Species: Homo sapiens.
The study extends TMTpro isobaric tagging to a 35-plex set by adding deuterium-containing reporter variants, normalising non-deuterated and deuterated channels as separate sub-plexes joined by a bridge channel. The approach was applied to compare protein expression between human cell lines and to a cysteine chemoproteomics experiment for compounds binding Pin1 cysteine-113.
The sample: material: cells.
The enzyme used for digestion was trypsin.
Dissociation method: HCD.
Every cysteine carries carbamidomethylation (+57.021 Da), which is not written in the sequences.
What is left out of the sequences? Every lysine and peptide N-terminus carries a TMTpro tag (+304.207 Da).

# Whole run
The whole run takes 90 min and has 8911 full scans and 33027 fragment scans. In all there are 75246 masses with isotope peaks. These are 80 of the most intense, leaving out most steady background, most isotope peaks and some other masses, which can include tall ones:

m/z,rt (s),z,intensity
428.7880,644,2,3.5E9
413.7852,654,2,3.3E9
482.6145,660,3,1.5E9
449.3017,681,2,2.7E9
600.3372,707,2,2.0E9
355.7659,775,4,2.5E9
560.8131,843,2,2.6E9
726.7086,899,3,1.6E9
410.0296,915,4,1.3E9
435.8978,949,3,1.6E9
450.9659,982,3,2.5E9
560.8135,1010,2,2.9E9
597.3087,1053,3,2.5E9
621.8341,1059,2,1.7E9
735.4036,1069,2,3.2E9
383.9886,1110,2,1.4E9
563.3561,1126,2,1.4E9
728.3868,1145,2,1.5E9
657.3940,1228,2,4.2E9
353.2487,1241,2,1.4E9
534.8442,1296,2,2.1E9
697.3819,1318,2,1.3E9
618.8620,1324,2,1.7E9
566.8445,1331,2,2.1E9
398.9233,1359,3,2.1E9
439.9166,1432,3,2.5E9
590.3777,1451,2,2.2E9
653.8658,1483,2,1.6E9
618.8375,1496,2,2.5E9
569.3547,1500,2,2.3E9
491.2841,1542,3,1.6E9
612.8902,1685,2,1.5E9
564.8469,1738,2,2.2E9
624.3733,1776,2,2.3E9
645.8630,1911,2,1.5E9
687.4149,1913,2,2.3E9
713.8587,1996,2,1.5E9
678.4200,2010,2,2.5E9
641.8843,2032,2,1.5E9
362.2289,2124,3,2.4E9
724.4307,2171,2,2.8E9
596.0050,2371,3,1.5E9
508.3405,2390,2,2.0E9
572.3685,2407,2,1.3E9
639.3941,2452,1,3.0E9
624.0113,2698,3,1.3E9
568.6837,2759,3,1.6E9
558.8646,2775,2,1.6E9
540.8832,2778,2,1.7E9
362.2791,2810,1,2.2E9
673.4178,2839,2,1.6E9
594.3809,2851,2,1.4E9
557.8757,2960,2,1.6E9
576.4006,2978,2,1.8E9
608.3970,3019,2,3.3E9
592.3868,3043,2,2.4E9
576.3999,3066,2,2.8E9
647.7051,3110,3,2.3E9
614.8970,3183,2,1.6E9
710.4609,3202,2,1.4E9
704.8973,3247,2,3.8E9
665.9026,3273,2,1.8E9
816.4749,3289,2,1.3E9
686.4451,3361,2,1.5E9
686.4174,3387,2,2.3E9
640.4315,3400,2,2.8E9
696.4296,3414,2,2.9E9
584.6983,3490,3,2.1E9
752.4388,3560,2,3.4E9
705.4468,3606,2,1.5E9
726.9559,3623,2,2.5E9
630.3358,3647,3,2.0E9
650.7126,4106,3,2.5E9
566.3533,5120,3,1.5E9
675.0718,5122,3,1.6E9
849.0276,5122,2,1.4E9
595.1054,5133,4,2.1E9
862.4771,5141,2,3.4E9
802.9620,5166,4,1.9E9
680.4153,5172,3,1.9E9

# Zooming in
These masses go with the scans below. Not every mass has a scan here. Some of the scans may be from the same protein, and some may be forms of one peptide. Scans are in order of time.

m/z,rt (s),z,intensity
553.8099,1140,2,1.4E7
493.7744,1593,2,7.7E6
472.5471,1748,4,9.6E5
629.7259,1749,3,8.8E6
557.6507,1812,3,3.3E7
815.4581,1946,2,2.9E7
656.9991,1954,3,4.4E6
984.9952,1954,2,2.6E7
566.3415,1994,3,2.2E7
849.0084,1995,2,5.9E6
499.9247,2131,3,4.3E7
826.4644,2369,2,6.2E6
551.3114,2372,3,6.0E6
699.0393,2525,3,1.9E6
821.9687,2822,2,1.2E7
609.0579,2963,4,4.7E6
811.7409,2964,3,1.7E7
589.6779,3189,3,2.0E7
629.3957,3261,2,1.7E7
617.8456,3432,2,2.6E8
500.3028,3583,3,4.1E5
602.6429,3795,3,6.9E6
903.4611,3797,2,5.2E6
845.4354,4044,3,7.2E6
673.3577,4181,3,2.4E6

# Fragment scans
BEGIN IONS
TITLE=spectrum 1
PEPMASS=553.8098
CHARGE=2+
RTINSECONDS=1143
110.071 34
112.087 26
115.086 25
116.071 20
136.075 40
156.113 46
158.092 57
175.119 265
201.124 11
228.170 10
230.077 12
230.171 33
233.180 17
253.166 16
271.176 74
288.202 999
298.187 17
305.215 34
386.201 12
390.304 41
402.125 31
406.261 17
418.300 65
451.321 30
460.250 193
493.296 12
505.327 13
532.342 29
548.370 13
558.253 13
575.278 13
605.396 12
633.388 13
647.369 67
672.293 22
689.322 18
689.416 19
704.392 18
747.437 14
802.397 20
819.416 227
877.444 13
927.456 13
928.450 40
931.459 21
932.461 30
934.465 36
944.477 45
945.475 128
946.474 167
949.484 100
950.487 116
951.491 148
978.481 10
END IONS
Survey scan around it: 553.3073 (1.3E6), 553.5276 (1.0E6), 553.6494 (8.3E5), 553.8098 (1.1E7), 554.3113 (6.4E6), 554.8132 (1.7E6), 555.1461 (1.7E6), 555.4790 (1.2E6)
Peptide call: INDGDLR
Confidence in the match: 0.99
Alternatives: nothing close
From: Partitioning defective 3 homolog (PARD3, Q8TEW0)
Fragment matches: 112.087: immonium R-17, 158.092: y1-17, 175.119: y1, 230.077: ND internal, 271.176: y2-17, 288.202: y2, 305.215: whole tag, 386.201: y3-17, 390.304: a1, 402.125: NDGD internal, 418.300: b1, 460.250: y4, 532.342: b2, 558.253: y5-17, 575.278: y5, 647.369: b3, 672.293: y6-17, 689.322: y6, 704.392: b4, 802.397: b5-17, 819.416: b5

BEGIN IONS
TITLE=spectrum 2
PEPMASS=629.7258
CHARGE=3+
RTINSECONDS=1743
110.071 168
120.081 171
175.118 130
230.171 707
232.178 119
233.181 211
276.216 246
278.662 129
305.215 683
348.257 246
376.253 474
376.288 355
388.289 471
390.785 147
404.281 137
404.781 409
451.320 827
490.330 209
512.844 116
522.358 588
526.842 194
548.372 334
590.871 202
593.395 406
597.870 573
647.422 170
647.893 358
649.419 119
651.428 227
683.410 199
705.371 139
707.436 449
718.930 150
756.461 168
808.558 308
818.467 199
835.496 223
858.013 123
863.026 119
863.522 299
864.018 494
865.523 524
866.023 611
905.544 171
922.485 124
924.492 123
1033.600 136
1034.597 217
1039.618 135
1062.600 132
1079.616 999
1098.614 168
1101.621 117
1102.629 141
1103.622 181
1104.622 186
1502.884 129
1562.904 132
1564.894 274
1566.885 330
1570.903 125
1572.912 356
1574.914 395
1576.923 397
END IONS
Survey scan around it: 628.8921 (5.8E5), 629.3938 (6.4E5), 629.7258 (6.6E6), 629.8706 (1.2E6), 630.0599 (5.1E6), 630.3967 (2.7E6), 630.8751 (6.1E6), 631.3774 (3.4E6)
Peptide call: AKPFQNAAK
Confidence in the match: 0.99
Alternatives: nothing close
From: Histone-lysine N-methyltransferase SETD1A (SETD1A, O15047)
Fragment matches: 120.081: immonium F, 305.215: whole tag, 348.257: a1, 376.253: b1, 404.781: b2^2+, 451.320: y1, 522.358: y2, 526.842: b4^2+, 590.871: b5^2+, 593.395: y3, 647.893: b6^2+, 683.410: b7^2+, 707.436: y4, 718.930: b8^2+, 756.461: y8^2+, 808.558: b2, 818.467: y5-17, 835.496: y5, 1062.600: y7-17, 1079.616: y7

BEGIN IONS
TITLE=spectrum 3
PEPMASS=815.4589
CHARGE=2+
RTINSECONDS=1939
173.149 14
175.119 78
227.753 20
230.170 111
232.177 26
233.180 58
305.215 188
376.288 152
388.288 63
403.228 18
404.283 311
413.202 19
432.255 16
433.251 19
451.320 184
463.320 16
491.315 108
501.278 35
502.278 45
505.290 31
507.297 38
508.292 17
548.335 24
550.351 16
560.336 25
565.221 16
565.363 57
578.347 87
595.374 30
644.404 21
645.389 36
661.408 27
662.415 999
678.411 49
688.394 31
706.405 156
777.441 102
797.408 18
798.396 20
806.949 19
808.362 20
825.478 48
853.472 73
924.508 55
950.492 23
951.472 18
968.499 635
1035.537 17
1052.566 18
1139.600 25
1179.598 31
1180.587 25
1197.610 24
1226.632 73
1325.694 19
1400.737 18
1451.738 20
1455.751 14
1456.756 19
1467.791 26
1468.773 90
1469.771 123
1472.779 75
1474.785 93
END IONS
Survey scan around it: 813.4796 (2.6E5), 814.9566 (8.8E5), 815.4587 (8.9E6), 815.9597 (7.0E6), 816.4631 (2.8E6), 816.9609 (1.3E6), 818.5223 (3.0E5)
Peptide call: VSSQFDPNK
Confidence in the match: 0.99
Alternatives: nothing close
From: Exosome complex component 10 (EXOSC10, Q01780)
Fragment matches: 305.215: whole tag, 376.288: a1, 404.283: b1, 451.320: y1, 463.320: a2, 491.315: b2, 548.335: y2-17, 550.351: a3, 560.336: b3-18, 565.363: y2, 578.347: b3, 644.404: y3-18, 645.389: y3-17, 662.415: y3, 678.411: a4, 688.394: b4-18, 706.405: b4, 777.441: y4, 806.949: precursor-17^2+, 825.478: a5, 853.472: b5, 924.508: y5, 950.492: b6-18, 951.472: b6-17, 968.499: b6, 1035.537: y6-17, 1052.566: y6, 1139.600: y7, 1179.598: b8, 1226.632: y8

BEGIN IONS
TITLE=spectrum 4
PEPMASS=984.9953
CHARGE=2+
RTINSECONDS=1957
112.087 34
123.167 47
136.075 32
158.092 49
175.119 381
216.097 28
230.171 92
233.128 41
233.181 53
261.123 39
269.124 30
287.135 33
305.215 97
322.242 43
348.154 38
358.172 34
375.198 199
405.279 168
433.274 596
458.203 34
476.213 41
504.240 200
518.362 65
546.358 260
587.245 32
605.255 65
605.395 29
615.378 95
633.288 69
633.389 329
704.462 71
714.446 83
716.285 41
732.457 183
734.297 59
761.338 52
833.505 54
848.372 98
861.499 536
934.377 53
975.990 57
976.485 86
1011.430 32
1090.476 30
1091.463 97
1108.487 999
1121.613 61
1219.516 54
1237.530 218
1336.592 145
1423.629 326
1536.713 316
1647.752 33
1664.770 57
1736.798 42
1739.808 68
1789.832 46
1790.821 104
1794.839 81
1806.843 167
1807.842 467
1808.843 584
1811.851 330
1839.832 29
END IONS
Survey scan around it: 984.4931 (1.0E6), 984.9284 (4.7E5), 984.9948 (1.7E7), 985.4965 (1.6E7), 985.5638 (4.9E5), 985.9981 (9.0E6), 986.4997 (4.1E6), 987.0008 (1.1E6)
Peptide call: QLSVEPYSQEEAER
Confidence in the match: 0.99
Alternatives: nothing close
From: Zinc finger protein 593 (ZNF593, O00488)
Fragment matches: 112.087: immonium R-17, 136.075: immonium Y, 158.092: y1-17, 175.119: y1, 216.097: SQ internal, 233.128: PY-28 internal, 261.123: PY internal, 287.135: y2-17, 305.215: whole tag, 348.154: PYS internal, 358.172: y3-17, 375.198: y3, 405.279: a1, 433.274: b1, 476.213: PYSQ internal, 504.240: y4, 518.362: a2, 546.358: b2, 605.255: PYSQE internal, 605.395: a3, 615.378: b3-18, 633.288: y5, 633.389: b3, 704.462: a4, 714.446: b4-18, 732.457: b4, 734.297: PYSQEE internal, 761.338: y6, 833.505: a5, 848.372: y7, 861.499: b5, 975.990: precursor-18^2+, 976.485: precursor-17^2+, 1011.430: y8, 1090.476: y9-18, 1091.463: y9-17, 1108.487: y9, 1121.613: b7, 1219.516: y10-18, 1237.530: y10, 1336.592: y11, 1423.629: y12, 1536.713: y13

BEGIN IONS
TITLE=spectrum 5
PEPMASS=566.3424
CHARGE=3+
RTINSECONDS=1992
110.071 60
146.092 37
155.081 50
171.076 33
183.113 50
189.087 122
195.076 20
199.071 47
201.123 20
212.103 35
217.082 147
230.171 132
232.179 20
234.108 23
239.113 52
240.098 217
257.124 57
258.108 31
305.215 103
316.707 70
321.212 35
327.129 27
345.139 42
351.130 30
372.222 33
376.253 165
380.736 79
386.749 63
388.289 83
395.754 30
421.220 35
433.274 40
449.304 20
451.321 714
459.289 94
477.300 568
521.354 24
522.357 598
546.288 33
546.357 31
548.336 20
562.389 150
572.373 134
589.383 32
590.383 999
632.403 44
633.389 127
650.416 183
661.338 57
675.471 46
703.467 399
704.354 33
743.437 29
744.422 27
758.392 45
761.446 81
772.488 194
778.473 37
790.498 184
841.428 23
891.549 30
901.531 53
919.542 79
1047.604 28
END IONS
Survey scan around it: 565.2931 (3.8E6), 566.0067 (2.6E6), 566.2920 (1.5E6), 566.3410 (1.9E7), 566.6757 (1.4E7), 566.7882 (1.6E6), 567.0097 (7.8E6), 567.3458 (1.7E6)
Peptide call: ATIISEQQAK
Confidence in the match: 0.99
Alternatives: nothing close
From: Signal transducer and activator of transcription 5B (STAT5B, P51692) (or a close relative)
Fragment matches: 183.113: IS-18 internal, 189.087: SE-28 internal, 199.071: SE-18 internal, 201.123: IS internal, 217.082: SE internal, 240.098: EQ-18 internal, 257.124: QQ internal, 258.108: EQ internal, 305.215: whole tag, 327.129: SEQ-18 internal, 345.139: SEQ internal, 376.253: b1, 449.304: a2, 451.321: y1, 459.289: b2-18, 477.300: b2, 522.357: y2, 562.389: a3, 572.373: b3-18, 590.383: b3, 632.403: y3-18, 633.389: y3-17, 650.416: y3, 675.471: a4, 703.467: b4, 761.446: y4-17, 772.488: b5-18, 778.473: y4, 790.498: b5, 891.549: a6, 901.531: b6-18, 919.542: b6, 1047.604: b7

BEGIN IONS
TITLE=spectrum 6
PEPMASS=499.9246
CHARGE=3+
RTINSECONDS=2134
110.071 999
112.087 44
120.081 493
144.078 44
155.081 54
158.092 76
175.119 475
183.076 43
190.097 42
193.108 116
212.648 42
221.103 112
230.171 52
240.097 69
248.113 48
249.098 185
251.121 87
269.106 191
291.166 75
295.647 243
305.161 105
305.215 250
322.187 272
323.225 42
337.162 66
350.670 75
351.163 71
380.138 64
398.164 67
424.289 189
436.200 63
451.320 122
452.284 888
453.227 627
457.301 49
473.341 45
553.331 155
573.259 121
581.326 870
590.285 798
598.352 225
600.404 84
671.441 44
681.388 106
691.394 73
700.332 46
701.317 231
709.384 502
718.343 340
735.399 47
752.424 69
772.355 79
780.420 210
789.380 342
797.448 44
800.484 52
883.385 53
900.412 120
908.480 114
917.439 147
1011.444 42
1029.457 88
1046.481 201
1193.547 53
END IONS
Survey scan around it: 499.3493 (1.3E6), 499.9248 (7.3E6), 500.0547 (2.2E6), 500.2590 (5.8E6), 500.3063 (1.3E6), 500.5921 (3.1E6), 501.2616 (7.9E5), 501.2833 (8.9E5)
Peptide call: FEQAQHMFR
Confidence in the match: 0.99
Alternatives: nothing close
From: Partitioning defective 3 homolog (PARD3, Q8TEW0)
Fragment matches: 110.071: immonium H, 112.087: immonium R-17, 120.081: immonium F, 158.092: y1-17, 175.119: y1, 269.106: HM internal, 295.647: y4^2+, 305.161: y2-17, 305.215: whole tag, 322.187: y2, 337.162: AQH internal, 351.163: y5-17^2+, 424.289: a1, 436.200: y3-17, 452.284: b1, 453.227: y3, 553.331: a2, 573.259: y4-17, 581.326: b2, 590.285: y4, 681.388: a3, 701.317: y5-17, 709.384: b3, 718.343: y5, 752.424: a4, 772.355: y6-17, 780.420: b4, 789.380: y6, 900.412: y7-17, 908.480: b5, 917.439: y7, 1029.457: y8-17, 1046.481: y8

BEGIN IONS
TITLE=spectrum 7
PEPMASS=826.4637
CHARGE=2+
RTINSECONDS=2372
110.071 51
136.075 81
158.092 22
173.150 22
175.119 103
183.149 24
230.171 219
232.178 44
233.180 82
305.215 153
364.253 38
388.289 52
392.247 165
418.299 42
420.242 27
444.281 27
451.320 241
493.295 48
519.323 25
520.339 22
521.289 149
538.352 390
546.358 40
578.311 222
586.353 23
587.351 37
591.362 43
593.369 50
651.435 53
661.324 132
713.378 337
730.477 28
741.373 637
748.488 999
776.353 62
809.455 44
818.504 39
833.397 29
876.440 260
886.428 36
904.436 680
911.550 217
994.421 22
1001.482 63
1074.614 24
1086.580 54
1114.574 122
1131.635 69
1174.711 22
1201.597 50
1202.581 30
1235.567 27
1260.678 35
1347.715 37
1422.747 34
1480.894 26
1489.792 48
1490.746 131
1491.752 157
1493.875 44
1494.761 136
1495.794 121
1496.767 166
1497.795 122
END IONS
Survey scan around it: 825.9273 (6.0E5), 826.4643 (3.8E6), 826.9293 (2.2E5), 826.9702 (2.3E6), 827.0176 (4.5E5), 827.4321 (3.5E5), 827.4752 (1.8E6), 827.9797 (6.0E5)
Peptide call: SEGYYPISK
Confidence in the match: 0.99
Alternatives: nothing close
From: Histone-lysine N-methyltransferase SETD1A (SETD1A, O15047)
Fragment matches: 136.075: immonium Y, 305.215: whole tag, 364.253: a1, 392.247: b1, 451.320: y1, 493.295: a2, 520.339: y2-18, 521.289: b2, 538.352: y2, 578.311: b3, 651.435: y3, 713.378: a4, 730.477: y4-18, 741.373: b4, 748.488: y4, 876.440: a5, 886.428: b5-18, 904.436: b5, 911.550: y5, 1001.482: b6, 1074.614: y6, 1086.580: a7, 1114.574: b7, 1131.635: y7, 1201.597: b8, 1260.678: y8

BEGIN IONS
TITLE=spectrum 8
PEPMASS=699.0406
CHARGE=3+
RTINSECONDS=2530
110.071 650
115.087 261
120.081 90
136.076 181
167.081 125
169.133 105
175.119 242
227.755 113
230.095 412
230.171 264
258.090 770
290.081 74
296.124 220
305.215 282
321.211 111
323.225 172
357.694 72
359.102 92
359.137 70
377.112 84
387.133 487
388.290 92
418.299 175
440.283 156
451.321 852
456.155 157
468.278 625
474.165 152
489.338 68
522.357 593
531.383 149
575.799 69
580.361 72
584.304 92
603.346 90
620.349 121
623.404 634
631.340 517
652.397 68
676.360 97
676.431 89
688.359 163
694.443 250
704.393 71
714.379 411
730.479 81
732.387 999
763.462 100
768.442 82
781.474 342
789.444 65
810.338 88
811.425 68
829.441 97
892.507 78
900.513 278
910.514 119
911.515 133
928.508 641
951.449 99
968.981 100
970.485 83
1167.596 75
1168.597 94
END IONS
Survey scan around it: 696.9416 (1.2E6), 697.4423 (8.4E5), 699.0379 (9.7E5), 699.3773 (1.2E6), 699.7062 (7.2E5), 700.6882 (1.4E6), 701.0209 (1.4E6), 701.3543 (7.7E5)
Peptide call: YYTPVPCESATAK
Confidence in the match: 0.99
Alternatives: nothing close
From: Signal transducer and activator of transcription 5B (STAT5B, P51692)
Fragment matches: 136.076: immonium Y, 230.095: PC-28 internal, 258.090: PC internal, 290.081: CE internal, 305.215: whole tag, 359.102: CES-18 internal, 377.112: CES internal, 387.133: PCE internal, 440.283: a1, 451.321: y1, 468.278: b1, 474.165: PCES internal, 522.357: y2, 584.304: y8^2+, 603.346: a2, 623.404: y3, 631.340: b2, 676.431: y4-18, 694.443: y4, 704.393: a3, 714.379: b3-18, 732.387: b3, 763.462: y5-18, 781.474: y5, 811.425: b4-18, 829.441: b4, 892.507: y6-18, 900.513: a5, 910.514: y6, 911.515: y6 isotope, 928.508: b5, 1167.596: y8, 1168.597: y8 isotope

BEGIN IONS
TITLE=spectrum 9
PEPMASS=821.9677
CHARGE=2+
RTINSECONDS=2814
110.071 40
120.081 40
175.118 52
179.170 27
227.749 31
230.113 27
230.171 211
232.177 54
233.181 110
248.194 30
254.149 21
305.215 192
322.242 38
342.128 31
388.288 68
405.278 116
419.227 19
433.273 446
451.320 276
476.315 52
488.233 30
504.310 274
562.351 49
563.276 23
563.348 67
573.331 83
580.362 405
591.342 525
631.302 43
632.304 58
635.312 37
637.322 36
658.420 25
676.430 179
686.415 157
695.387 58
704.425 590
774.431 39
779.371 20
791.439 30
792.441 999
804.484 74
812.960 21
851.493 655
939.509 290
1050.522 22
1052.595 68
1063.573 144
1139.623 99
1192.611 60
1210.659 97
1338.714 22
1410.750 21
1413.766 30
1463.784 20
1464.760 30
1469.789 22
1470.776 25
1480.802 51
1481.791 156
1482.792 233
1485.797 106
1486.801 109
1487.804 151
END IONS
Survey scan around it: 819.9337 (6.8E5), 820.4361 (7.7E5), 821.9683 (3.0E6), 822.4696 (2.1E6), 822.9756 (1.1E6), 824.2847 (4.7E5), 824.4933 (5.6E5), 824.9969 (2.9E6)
Peptide call: QASLFPDEK
Confidence in the match: 0.99
Alternatives: nothing close
From: Exosome complex component 10 (EXOSC10, Q01780)
Fragment matches: 120.081: immonium F, 305.215: whole tag, 342.128: PDE internal, 405.278: a1, 419.227: ASLF internal, 433.273: b1, 451.320: y1, 476.315: a2, 504.310: b2, 562.351: y2-18, 563.348: a3, 573.331: b3-18, 580.362: y2, 591.342: b3, 676.430: a4, 686.415: b4-18, 695.387: y3, 704.425: b4, 774.431: y4-18, 792.441: y4, 812.960: precursor-18^2+, 851.493: b5, 939.509: y5, 1052.595: y6, 1063.573: b7, 1139.623: y7, 1192.611: b8, 1210.659: y8

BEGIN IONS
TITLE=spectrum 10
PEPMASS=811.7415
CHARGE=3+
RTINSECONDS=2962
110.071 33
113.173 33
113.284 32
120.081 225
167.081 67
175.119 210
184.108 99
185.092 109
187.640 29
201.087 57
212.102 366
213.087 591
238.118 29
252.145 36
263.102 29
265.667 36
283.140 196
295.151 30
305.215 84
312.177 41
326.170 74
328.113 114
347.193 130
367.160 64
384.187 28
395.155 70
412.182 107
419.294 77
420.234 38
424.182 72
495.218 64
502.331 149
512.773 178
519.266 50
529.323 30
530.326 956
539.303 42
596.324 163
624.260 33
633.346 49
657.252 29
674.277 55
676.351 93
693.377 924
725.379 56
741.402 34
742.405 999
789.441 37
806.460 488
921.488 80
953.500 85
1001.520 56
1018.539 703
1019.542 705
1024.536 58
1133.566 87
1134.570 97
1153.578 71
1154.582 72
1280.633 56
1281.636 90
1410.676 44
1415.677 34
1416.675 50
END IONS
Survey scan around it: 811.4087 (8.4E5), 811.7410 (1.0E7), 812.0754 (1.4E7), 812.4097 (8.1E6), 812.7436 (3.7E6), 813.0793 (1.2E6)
Peptide call: PQPDPNAEFDPDLPGGGLHR
Confidence in the match: 0.99
Alternatives: nothing close
From: Zinc finger protein 593 (ZNF593, O00488)
Fragment matches: 110.071: immonium H, 120.081: immonium F, 175.119: y1, 184.108: PN-28 internal, 185.092: PD-28 internal, 201.087: AE internal, 212.102: PN internal, 213.087: PD internal, 263.102: FD internal, 283.140: PNA internal, 295.151: y2-17, 305.215: whole tag, 312.177: y2, 326.170: PDL internal, 328.113: DPD internal, 347.193: y7^2+, 412.182: PNAE internal, 424.182: PDPN internal, 495.218: PDPNA internal, 502.331: a2, 519.266: PGGGLH internal, 530.326: b2, 539.303: y5, 596.324: y6, 624.260: PDPNAE internal, 674.277: PNAEFD internal, 676.351: y7-17, 693.377: y7, 725.379: b4-17, 742.405: b4, 789.441: y8-17, 806.460: y8, 921.488: y9, 953.500: b6, 1001.520: y10-17, 1018.539: y10, 1019.542: y10 isotope, 1024.536: b7, 1133.566: y11, 1134.570: y11 isotope, 1153.578: b8, 1154.582: b8 isotope, 1280.633: y12, 1415.677: b10, 1416.675: b10 isotope

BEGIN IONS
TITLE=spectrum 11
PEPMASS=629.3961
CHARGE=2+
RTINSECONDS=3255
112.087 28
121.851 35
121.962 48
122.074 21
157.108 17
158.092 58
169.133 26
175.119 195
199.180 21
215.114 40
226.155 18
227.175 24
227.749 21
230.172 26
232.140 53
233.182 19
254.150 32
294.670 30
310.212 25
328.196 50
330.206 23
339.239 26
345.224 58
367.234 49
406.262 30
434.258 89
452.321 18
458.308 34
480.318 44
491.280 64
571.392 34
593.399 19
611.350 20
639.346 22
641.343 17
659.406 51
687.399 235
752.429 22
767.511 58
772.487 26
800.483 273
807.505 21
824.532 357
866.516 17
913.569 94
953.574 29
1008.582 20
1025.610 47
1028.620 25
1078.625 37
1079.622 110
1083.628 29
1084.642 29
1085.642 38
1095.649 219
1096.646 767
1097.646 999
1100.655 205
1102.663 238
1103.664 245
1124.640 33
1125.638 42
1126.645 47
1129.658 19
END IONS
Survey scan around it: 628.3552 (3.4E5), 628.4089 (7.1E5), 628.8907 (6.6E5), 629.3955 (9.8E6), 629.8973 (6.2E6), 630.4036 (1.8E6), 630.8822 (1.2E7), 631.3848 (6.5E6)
Peptide call: EGPVLILGR
Confidence in the match: 0.99
Alternatives: nothing close
From: Peptidyl-glycine alpha-amidating monooxygenase (PAM, P19021)
Fragment matches: 112.087: immonium R-17, 157.108: y1-18, 158.092: y1-17, 175.119: y1, 215.114: y2-17, 232.140: y2, 254.150: GPV internal, 310.212: PVL internal, 328.196: y3-17, 345.224: y3, 367.234: GPVL internal, 406.262: a1, 434.258: b1, 458.308: y4, 491.280: b2, 571.392: y5, 593.399: PVLILG internal, 659.406: a4, 687.399: b4, 767.511: y7, 772.487: a5, 800.483: b5, 807.505: y8-17, 824.532: y8, 913.569: b6

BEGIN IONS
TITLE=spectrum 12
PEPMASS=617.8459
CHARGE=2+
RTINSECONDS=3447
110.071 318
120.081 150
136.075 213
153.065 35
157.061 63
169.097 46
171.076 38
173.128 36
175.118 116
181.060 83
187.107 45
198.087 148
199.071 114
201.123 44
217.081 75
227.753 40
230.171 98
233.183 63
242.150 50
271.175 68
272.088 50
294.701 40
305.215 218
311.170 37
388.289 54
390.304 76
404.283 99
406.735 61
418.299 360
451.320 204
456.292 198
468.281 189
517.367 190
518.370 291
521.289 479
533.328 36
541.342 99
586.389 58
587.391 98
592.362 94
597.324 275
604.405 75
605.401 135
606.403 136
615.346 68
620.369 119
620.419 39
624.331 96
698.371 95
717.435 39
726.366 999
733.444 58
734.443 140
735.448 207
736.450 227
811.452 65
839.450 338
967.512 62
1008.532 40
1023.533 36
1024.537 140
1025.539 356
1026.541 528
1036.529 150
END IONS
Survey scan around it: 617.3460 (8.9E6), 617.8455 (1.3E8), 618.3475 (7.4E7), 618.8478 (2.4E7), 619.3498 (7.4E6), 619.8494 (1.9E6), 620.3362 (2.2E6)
Peptide call: unassigned

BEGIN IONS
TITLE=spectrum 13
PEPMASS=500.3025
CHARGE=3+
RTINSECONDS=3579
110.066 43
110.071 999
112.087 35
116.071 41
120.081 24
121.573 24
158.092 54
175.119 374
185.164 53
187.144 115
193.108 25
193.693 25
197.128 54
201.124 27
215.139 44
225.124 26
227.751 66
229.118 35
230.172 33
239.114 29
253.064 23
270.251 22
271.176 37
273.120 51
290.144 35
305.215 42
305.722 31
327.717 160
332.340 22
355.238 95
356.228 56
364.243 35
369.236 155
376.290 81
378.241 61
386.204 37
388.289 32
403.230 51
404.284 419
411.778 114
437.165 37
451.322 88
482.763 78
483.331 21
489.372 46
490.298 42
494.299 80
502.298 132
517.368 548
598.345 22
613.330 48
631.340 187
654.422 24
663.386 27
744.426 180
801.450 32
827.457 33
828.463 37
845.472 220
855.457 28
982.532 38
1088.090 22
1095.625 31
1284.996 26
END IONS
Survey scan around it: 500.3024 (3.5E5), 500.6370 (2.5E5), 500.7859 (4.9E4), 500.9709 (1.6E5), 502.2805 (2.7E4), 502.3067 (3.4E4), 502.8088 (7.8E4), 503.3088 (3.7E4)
Peptide call: VLHTLEVLDR
Confidence in the match: 0.99
Alternatives: nothing close
From: Mediator of RNA polymerase II transcription subunit 12-like protein (MED12L, Q86YW9)
Fragment matches: 110.071: immonium H, 112.087: immonium R-17, 158.092: y1-17, 175.119: y1, 187.144: TL-28 internal, 197.128: TL-18 internal, 201.124: EV-28 internal, 215.139: TL internal, 229.118: EV internal, 239.114: HT internal, 273.120: y2-17, 290.144: y2, 305.215: whole tag, 327.717: b3^2+, 369.236: b4-18^2+, 376.290: a1, 378.241: b4^2+, 386.204: y3-17, 403.230: y3, 404.284: b1, 482.763: y8-18^2+, 489.372: a2, 490.298: b6-18^2+, 494.299: precursor-18^3+, 502.298: y4, 517.368: b2, 613.330: y5-18, 631.340: y5, 654.422: b3, 744.426: y6, 827.457: y7-18, 845.472: y7, 982.532: y8, 1095.625: y9

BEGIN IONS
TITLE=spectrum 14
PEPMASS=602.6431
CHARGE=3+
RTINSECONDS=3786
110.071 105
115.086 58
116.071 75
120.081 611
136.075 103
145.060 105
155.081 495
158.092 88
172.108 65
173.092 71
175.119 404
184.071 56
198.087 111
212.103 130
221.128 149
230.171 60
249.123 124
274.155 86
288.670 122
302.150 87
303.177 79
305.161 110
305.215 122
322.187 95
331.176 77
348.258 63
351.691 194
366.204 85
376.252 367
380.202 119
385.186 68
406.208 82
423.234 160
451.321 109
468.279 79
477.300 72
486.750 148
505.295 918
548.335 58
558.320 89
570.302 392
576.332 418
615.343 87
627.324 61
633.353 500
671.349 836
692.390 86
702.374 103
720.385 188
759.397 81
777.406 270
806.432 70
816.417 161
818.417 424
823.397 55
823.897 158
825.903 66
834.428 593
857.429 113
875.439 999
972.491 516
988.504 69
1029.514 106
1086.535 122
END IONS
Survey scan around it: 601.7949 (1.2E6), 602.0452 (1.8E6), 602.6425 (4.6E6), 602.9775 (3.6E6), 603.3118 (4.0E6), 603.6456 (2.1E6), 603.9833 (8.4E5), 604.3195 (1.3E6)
Peptide call: AEAGSGGPGFTFTFR
Confidence in the match: 0.99
Alternatives: nothing close
From: DnaJ homolog subfamily B member 2 (DNAJB2, P25686)
Fragment matches: 120.081: immonium F, 145.060: GS internal, 155.081: GP internal, 158.092: y1-17, 175.119: y1, 212.103: GGP internal, 221.128: FT-28 internal, 249.123: FT internal, 302.150: PGF internal, 305.161: y2-17, 305.215: whole tag, 322.187: y2, 348.258: a1, 376.252: b1, 406.208: y3-17, 423.234: y3, 477.300: a2, 486.750: y8^2+, 505.295: b2, 548.335: a3, 558.320: b3-18, 570.302: y4, 576.332: b3, 615.343: b4-18, 633.353: b4, 671.349: y5, 692.390: a5, 702.374: b5-18, 720.385: b5, 759.397: b6-18, 777.406: b6, 806.432: a7, 816.417: b7-18, 818.417: y6, 834.428: b7, 857.429: y7-18, 875.439: y7, 972.491: y8, 988.504: b9, 1029.514: y9, 1086.535: y10

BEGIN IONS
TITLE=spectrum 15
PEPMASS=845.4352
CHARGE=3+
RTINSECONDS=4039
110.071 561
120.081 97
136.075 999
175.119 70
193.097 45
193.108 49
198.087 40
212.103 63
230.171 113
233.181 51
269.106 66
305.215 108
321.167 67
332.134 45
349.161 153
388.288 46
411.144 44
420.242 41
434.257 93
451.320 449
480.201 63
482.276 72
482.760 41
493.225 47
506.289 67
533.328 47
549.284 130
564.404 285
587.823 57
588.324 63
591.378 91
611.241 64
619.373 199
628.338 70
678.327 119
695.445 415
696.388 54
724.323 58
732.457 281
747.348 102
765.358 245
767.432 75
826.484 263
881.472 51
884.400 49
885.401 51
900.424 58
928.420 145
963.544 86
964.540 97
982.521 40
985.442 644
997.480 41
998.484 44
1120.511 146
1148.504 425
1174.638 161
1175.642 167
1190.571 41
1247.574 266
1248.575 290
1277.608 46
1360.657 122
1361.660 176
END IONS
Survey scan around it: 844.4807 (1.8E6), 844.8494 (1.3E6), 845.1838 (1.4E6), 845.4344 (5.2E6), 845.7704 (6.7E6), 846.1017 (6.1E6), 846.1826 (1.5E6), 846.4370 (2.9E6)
Peptide call: EDESYGYVLPNHMMLK
Confidence in the match: 0.99
Alternatives: nothing close
From: Exosome complex component 10 (EXOSC10, Q01780)
Fragment matches: 110.071: immonium H, 136.075: immonium Y, 212.103: PN internal, 269.106: HM internal, 305.215: whole tag, 349.161: PNH internal, 434.257: b1, 451.320: y1, 480.201: PNHM internal, 482.276: y5^2+, 549.284: b2, 564.404: y2, 587.823: y7^2+, 588.324: y7^2+ isotope, 611.241: PNHMM internal, 678.327: b3, 695.445: y3, 724.323: PNHMML internal, 747.348: b4-18, 765.358: b4, 826.484: y4, 900.424: a5, 928.420: b5, 963.544: y5, 964.540: y5 isotope, 985.442: b6, 1120.511: a7, 1148.504: b7, 1174.638: y7, 1175.642: y7 isotope, 1247.574: b8, 1248.575: b8 isotope, 1360.657: b9, 1361.660: b9 isotope

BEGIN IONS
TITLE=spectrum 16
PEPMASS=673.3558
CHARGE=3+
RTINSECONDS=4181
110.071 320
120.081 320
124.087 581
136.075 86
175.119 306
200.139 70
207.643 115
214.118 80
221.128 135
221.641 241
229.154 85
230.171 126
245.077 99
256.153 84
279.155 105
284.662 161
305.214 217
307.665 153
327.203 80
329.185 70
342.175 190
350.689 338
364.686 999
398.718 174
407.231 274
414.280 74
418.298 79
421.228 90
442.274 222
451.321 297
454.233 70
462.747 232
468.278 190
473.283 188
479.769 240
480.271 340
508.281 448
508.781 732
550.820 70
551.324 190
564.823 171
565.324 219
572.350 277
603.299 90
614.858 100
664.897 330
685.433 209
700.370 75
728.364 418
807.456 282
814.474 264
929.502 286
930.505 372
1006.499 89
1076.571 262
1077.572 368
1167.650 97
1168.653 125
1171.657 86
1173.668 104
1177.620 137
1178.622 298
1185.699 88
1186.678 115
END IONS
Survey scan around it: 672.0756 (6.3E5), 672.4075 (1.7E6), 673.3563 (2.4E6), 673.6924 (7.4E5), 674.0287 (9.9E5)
Peptide call: unassigned

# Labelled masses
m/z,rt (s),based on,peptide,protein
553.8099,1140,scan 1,INDGDLR,PARD3
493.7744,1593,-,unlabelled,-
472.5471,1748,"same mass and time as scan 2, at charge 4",AKPFQNAAK,SETD1A
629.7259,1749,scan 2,AKPFQNAAK,SETD1A
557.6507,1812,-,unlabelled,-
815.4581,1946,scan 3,VSSQFDPNK,EXOSC10
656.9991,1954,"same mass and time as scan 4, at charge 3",QLSVEPYSQEEAER,ZNF593
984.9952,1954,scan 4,QLSVEPYSQEEAER,ZNF593
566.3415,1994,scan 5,ATIISEQQAK,STAT5B (or a close relative)
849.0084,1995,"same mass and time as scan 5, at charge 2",ATIISEQQAK,STAT5B (or a close relative)
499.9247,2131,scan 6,FEQAQHMFR,PARD3
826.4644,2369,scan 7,SEGYYPISK,SETD1A
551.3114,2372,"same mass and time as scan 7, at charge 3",SEGYYPISK,SETD1A
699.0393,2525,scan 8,YYTPVPCESATAK,STAT5B
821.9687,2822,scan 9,QASLFPDEK,EXOSC10
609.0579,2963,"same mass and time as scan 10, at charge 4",PQPDPNAEFDPDLPGGGLHR,ZNF593
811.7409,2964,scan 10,PQPDPNAEFDPDLPGGGLHR,ZNF593
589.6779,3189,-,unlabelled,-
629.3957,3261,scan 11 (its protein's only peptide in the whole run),EGPVLILGR,PAM (rests on one peptide)
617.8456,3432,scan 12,unlabelled,-
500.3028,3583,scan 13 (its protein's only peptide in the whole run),VLHTLEVLDR,MED12L (rests on one peptide)
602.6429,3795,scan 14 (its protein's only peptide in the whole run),AEAGSGGPGFTFTFR,DNAJB2 (rests on one peptide)
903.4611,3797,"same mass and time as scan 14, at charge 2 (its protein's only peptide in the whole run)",AEAGSGGPGFTFTFR,DNAJB2 (rests on one peptide)
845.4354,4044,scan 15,EDESYGYVLPNHMMLK,EXOSC10
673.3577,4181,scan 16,unlabelled,-

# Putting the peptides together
- Scans 1 and 6: 2 peptides of Partitioning defective 3 homolog (PARD3, Q8TEW0). These scans cover residues 327-333 and 337-345 of its 1356 residues.
- Scans 2 and 7: 2 peptides of Histone-lysine N-methyltransferase SETD1A (SETD1A, O15047). These scans cover residues 834-842 and 1496-1504 of its 1707 residues.
- Scans 3, 9 and 15: 3 peptides of Exosome complex component 10 (EXOSC10, Q01780). These scans cover residues 524-539, 634-642 and 836-844 of its 885 residues.
- Scans 4 and 10: 2 peptides of Zinc finger protein 593 (ZNF593, O00488). These scans cover residues 43-62 and 91-104 of its 134 residues.
- Scans 5 and 8: 2 peptides of Signal transducer and activator of transcription 5B (STAT5B, P51692). These scans cover residues 371-380 and 682-694 of its 787 residues. 1 of the peptides could also come from a close relative.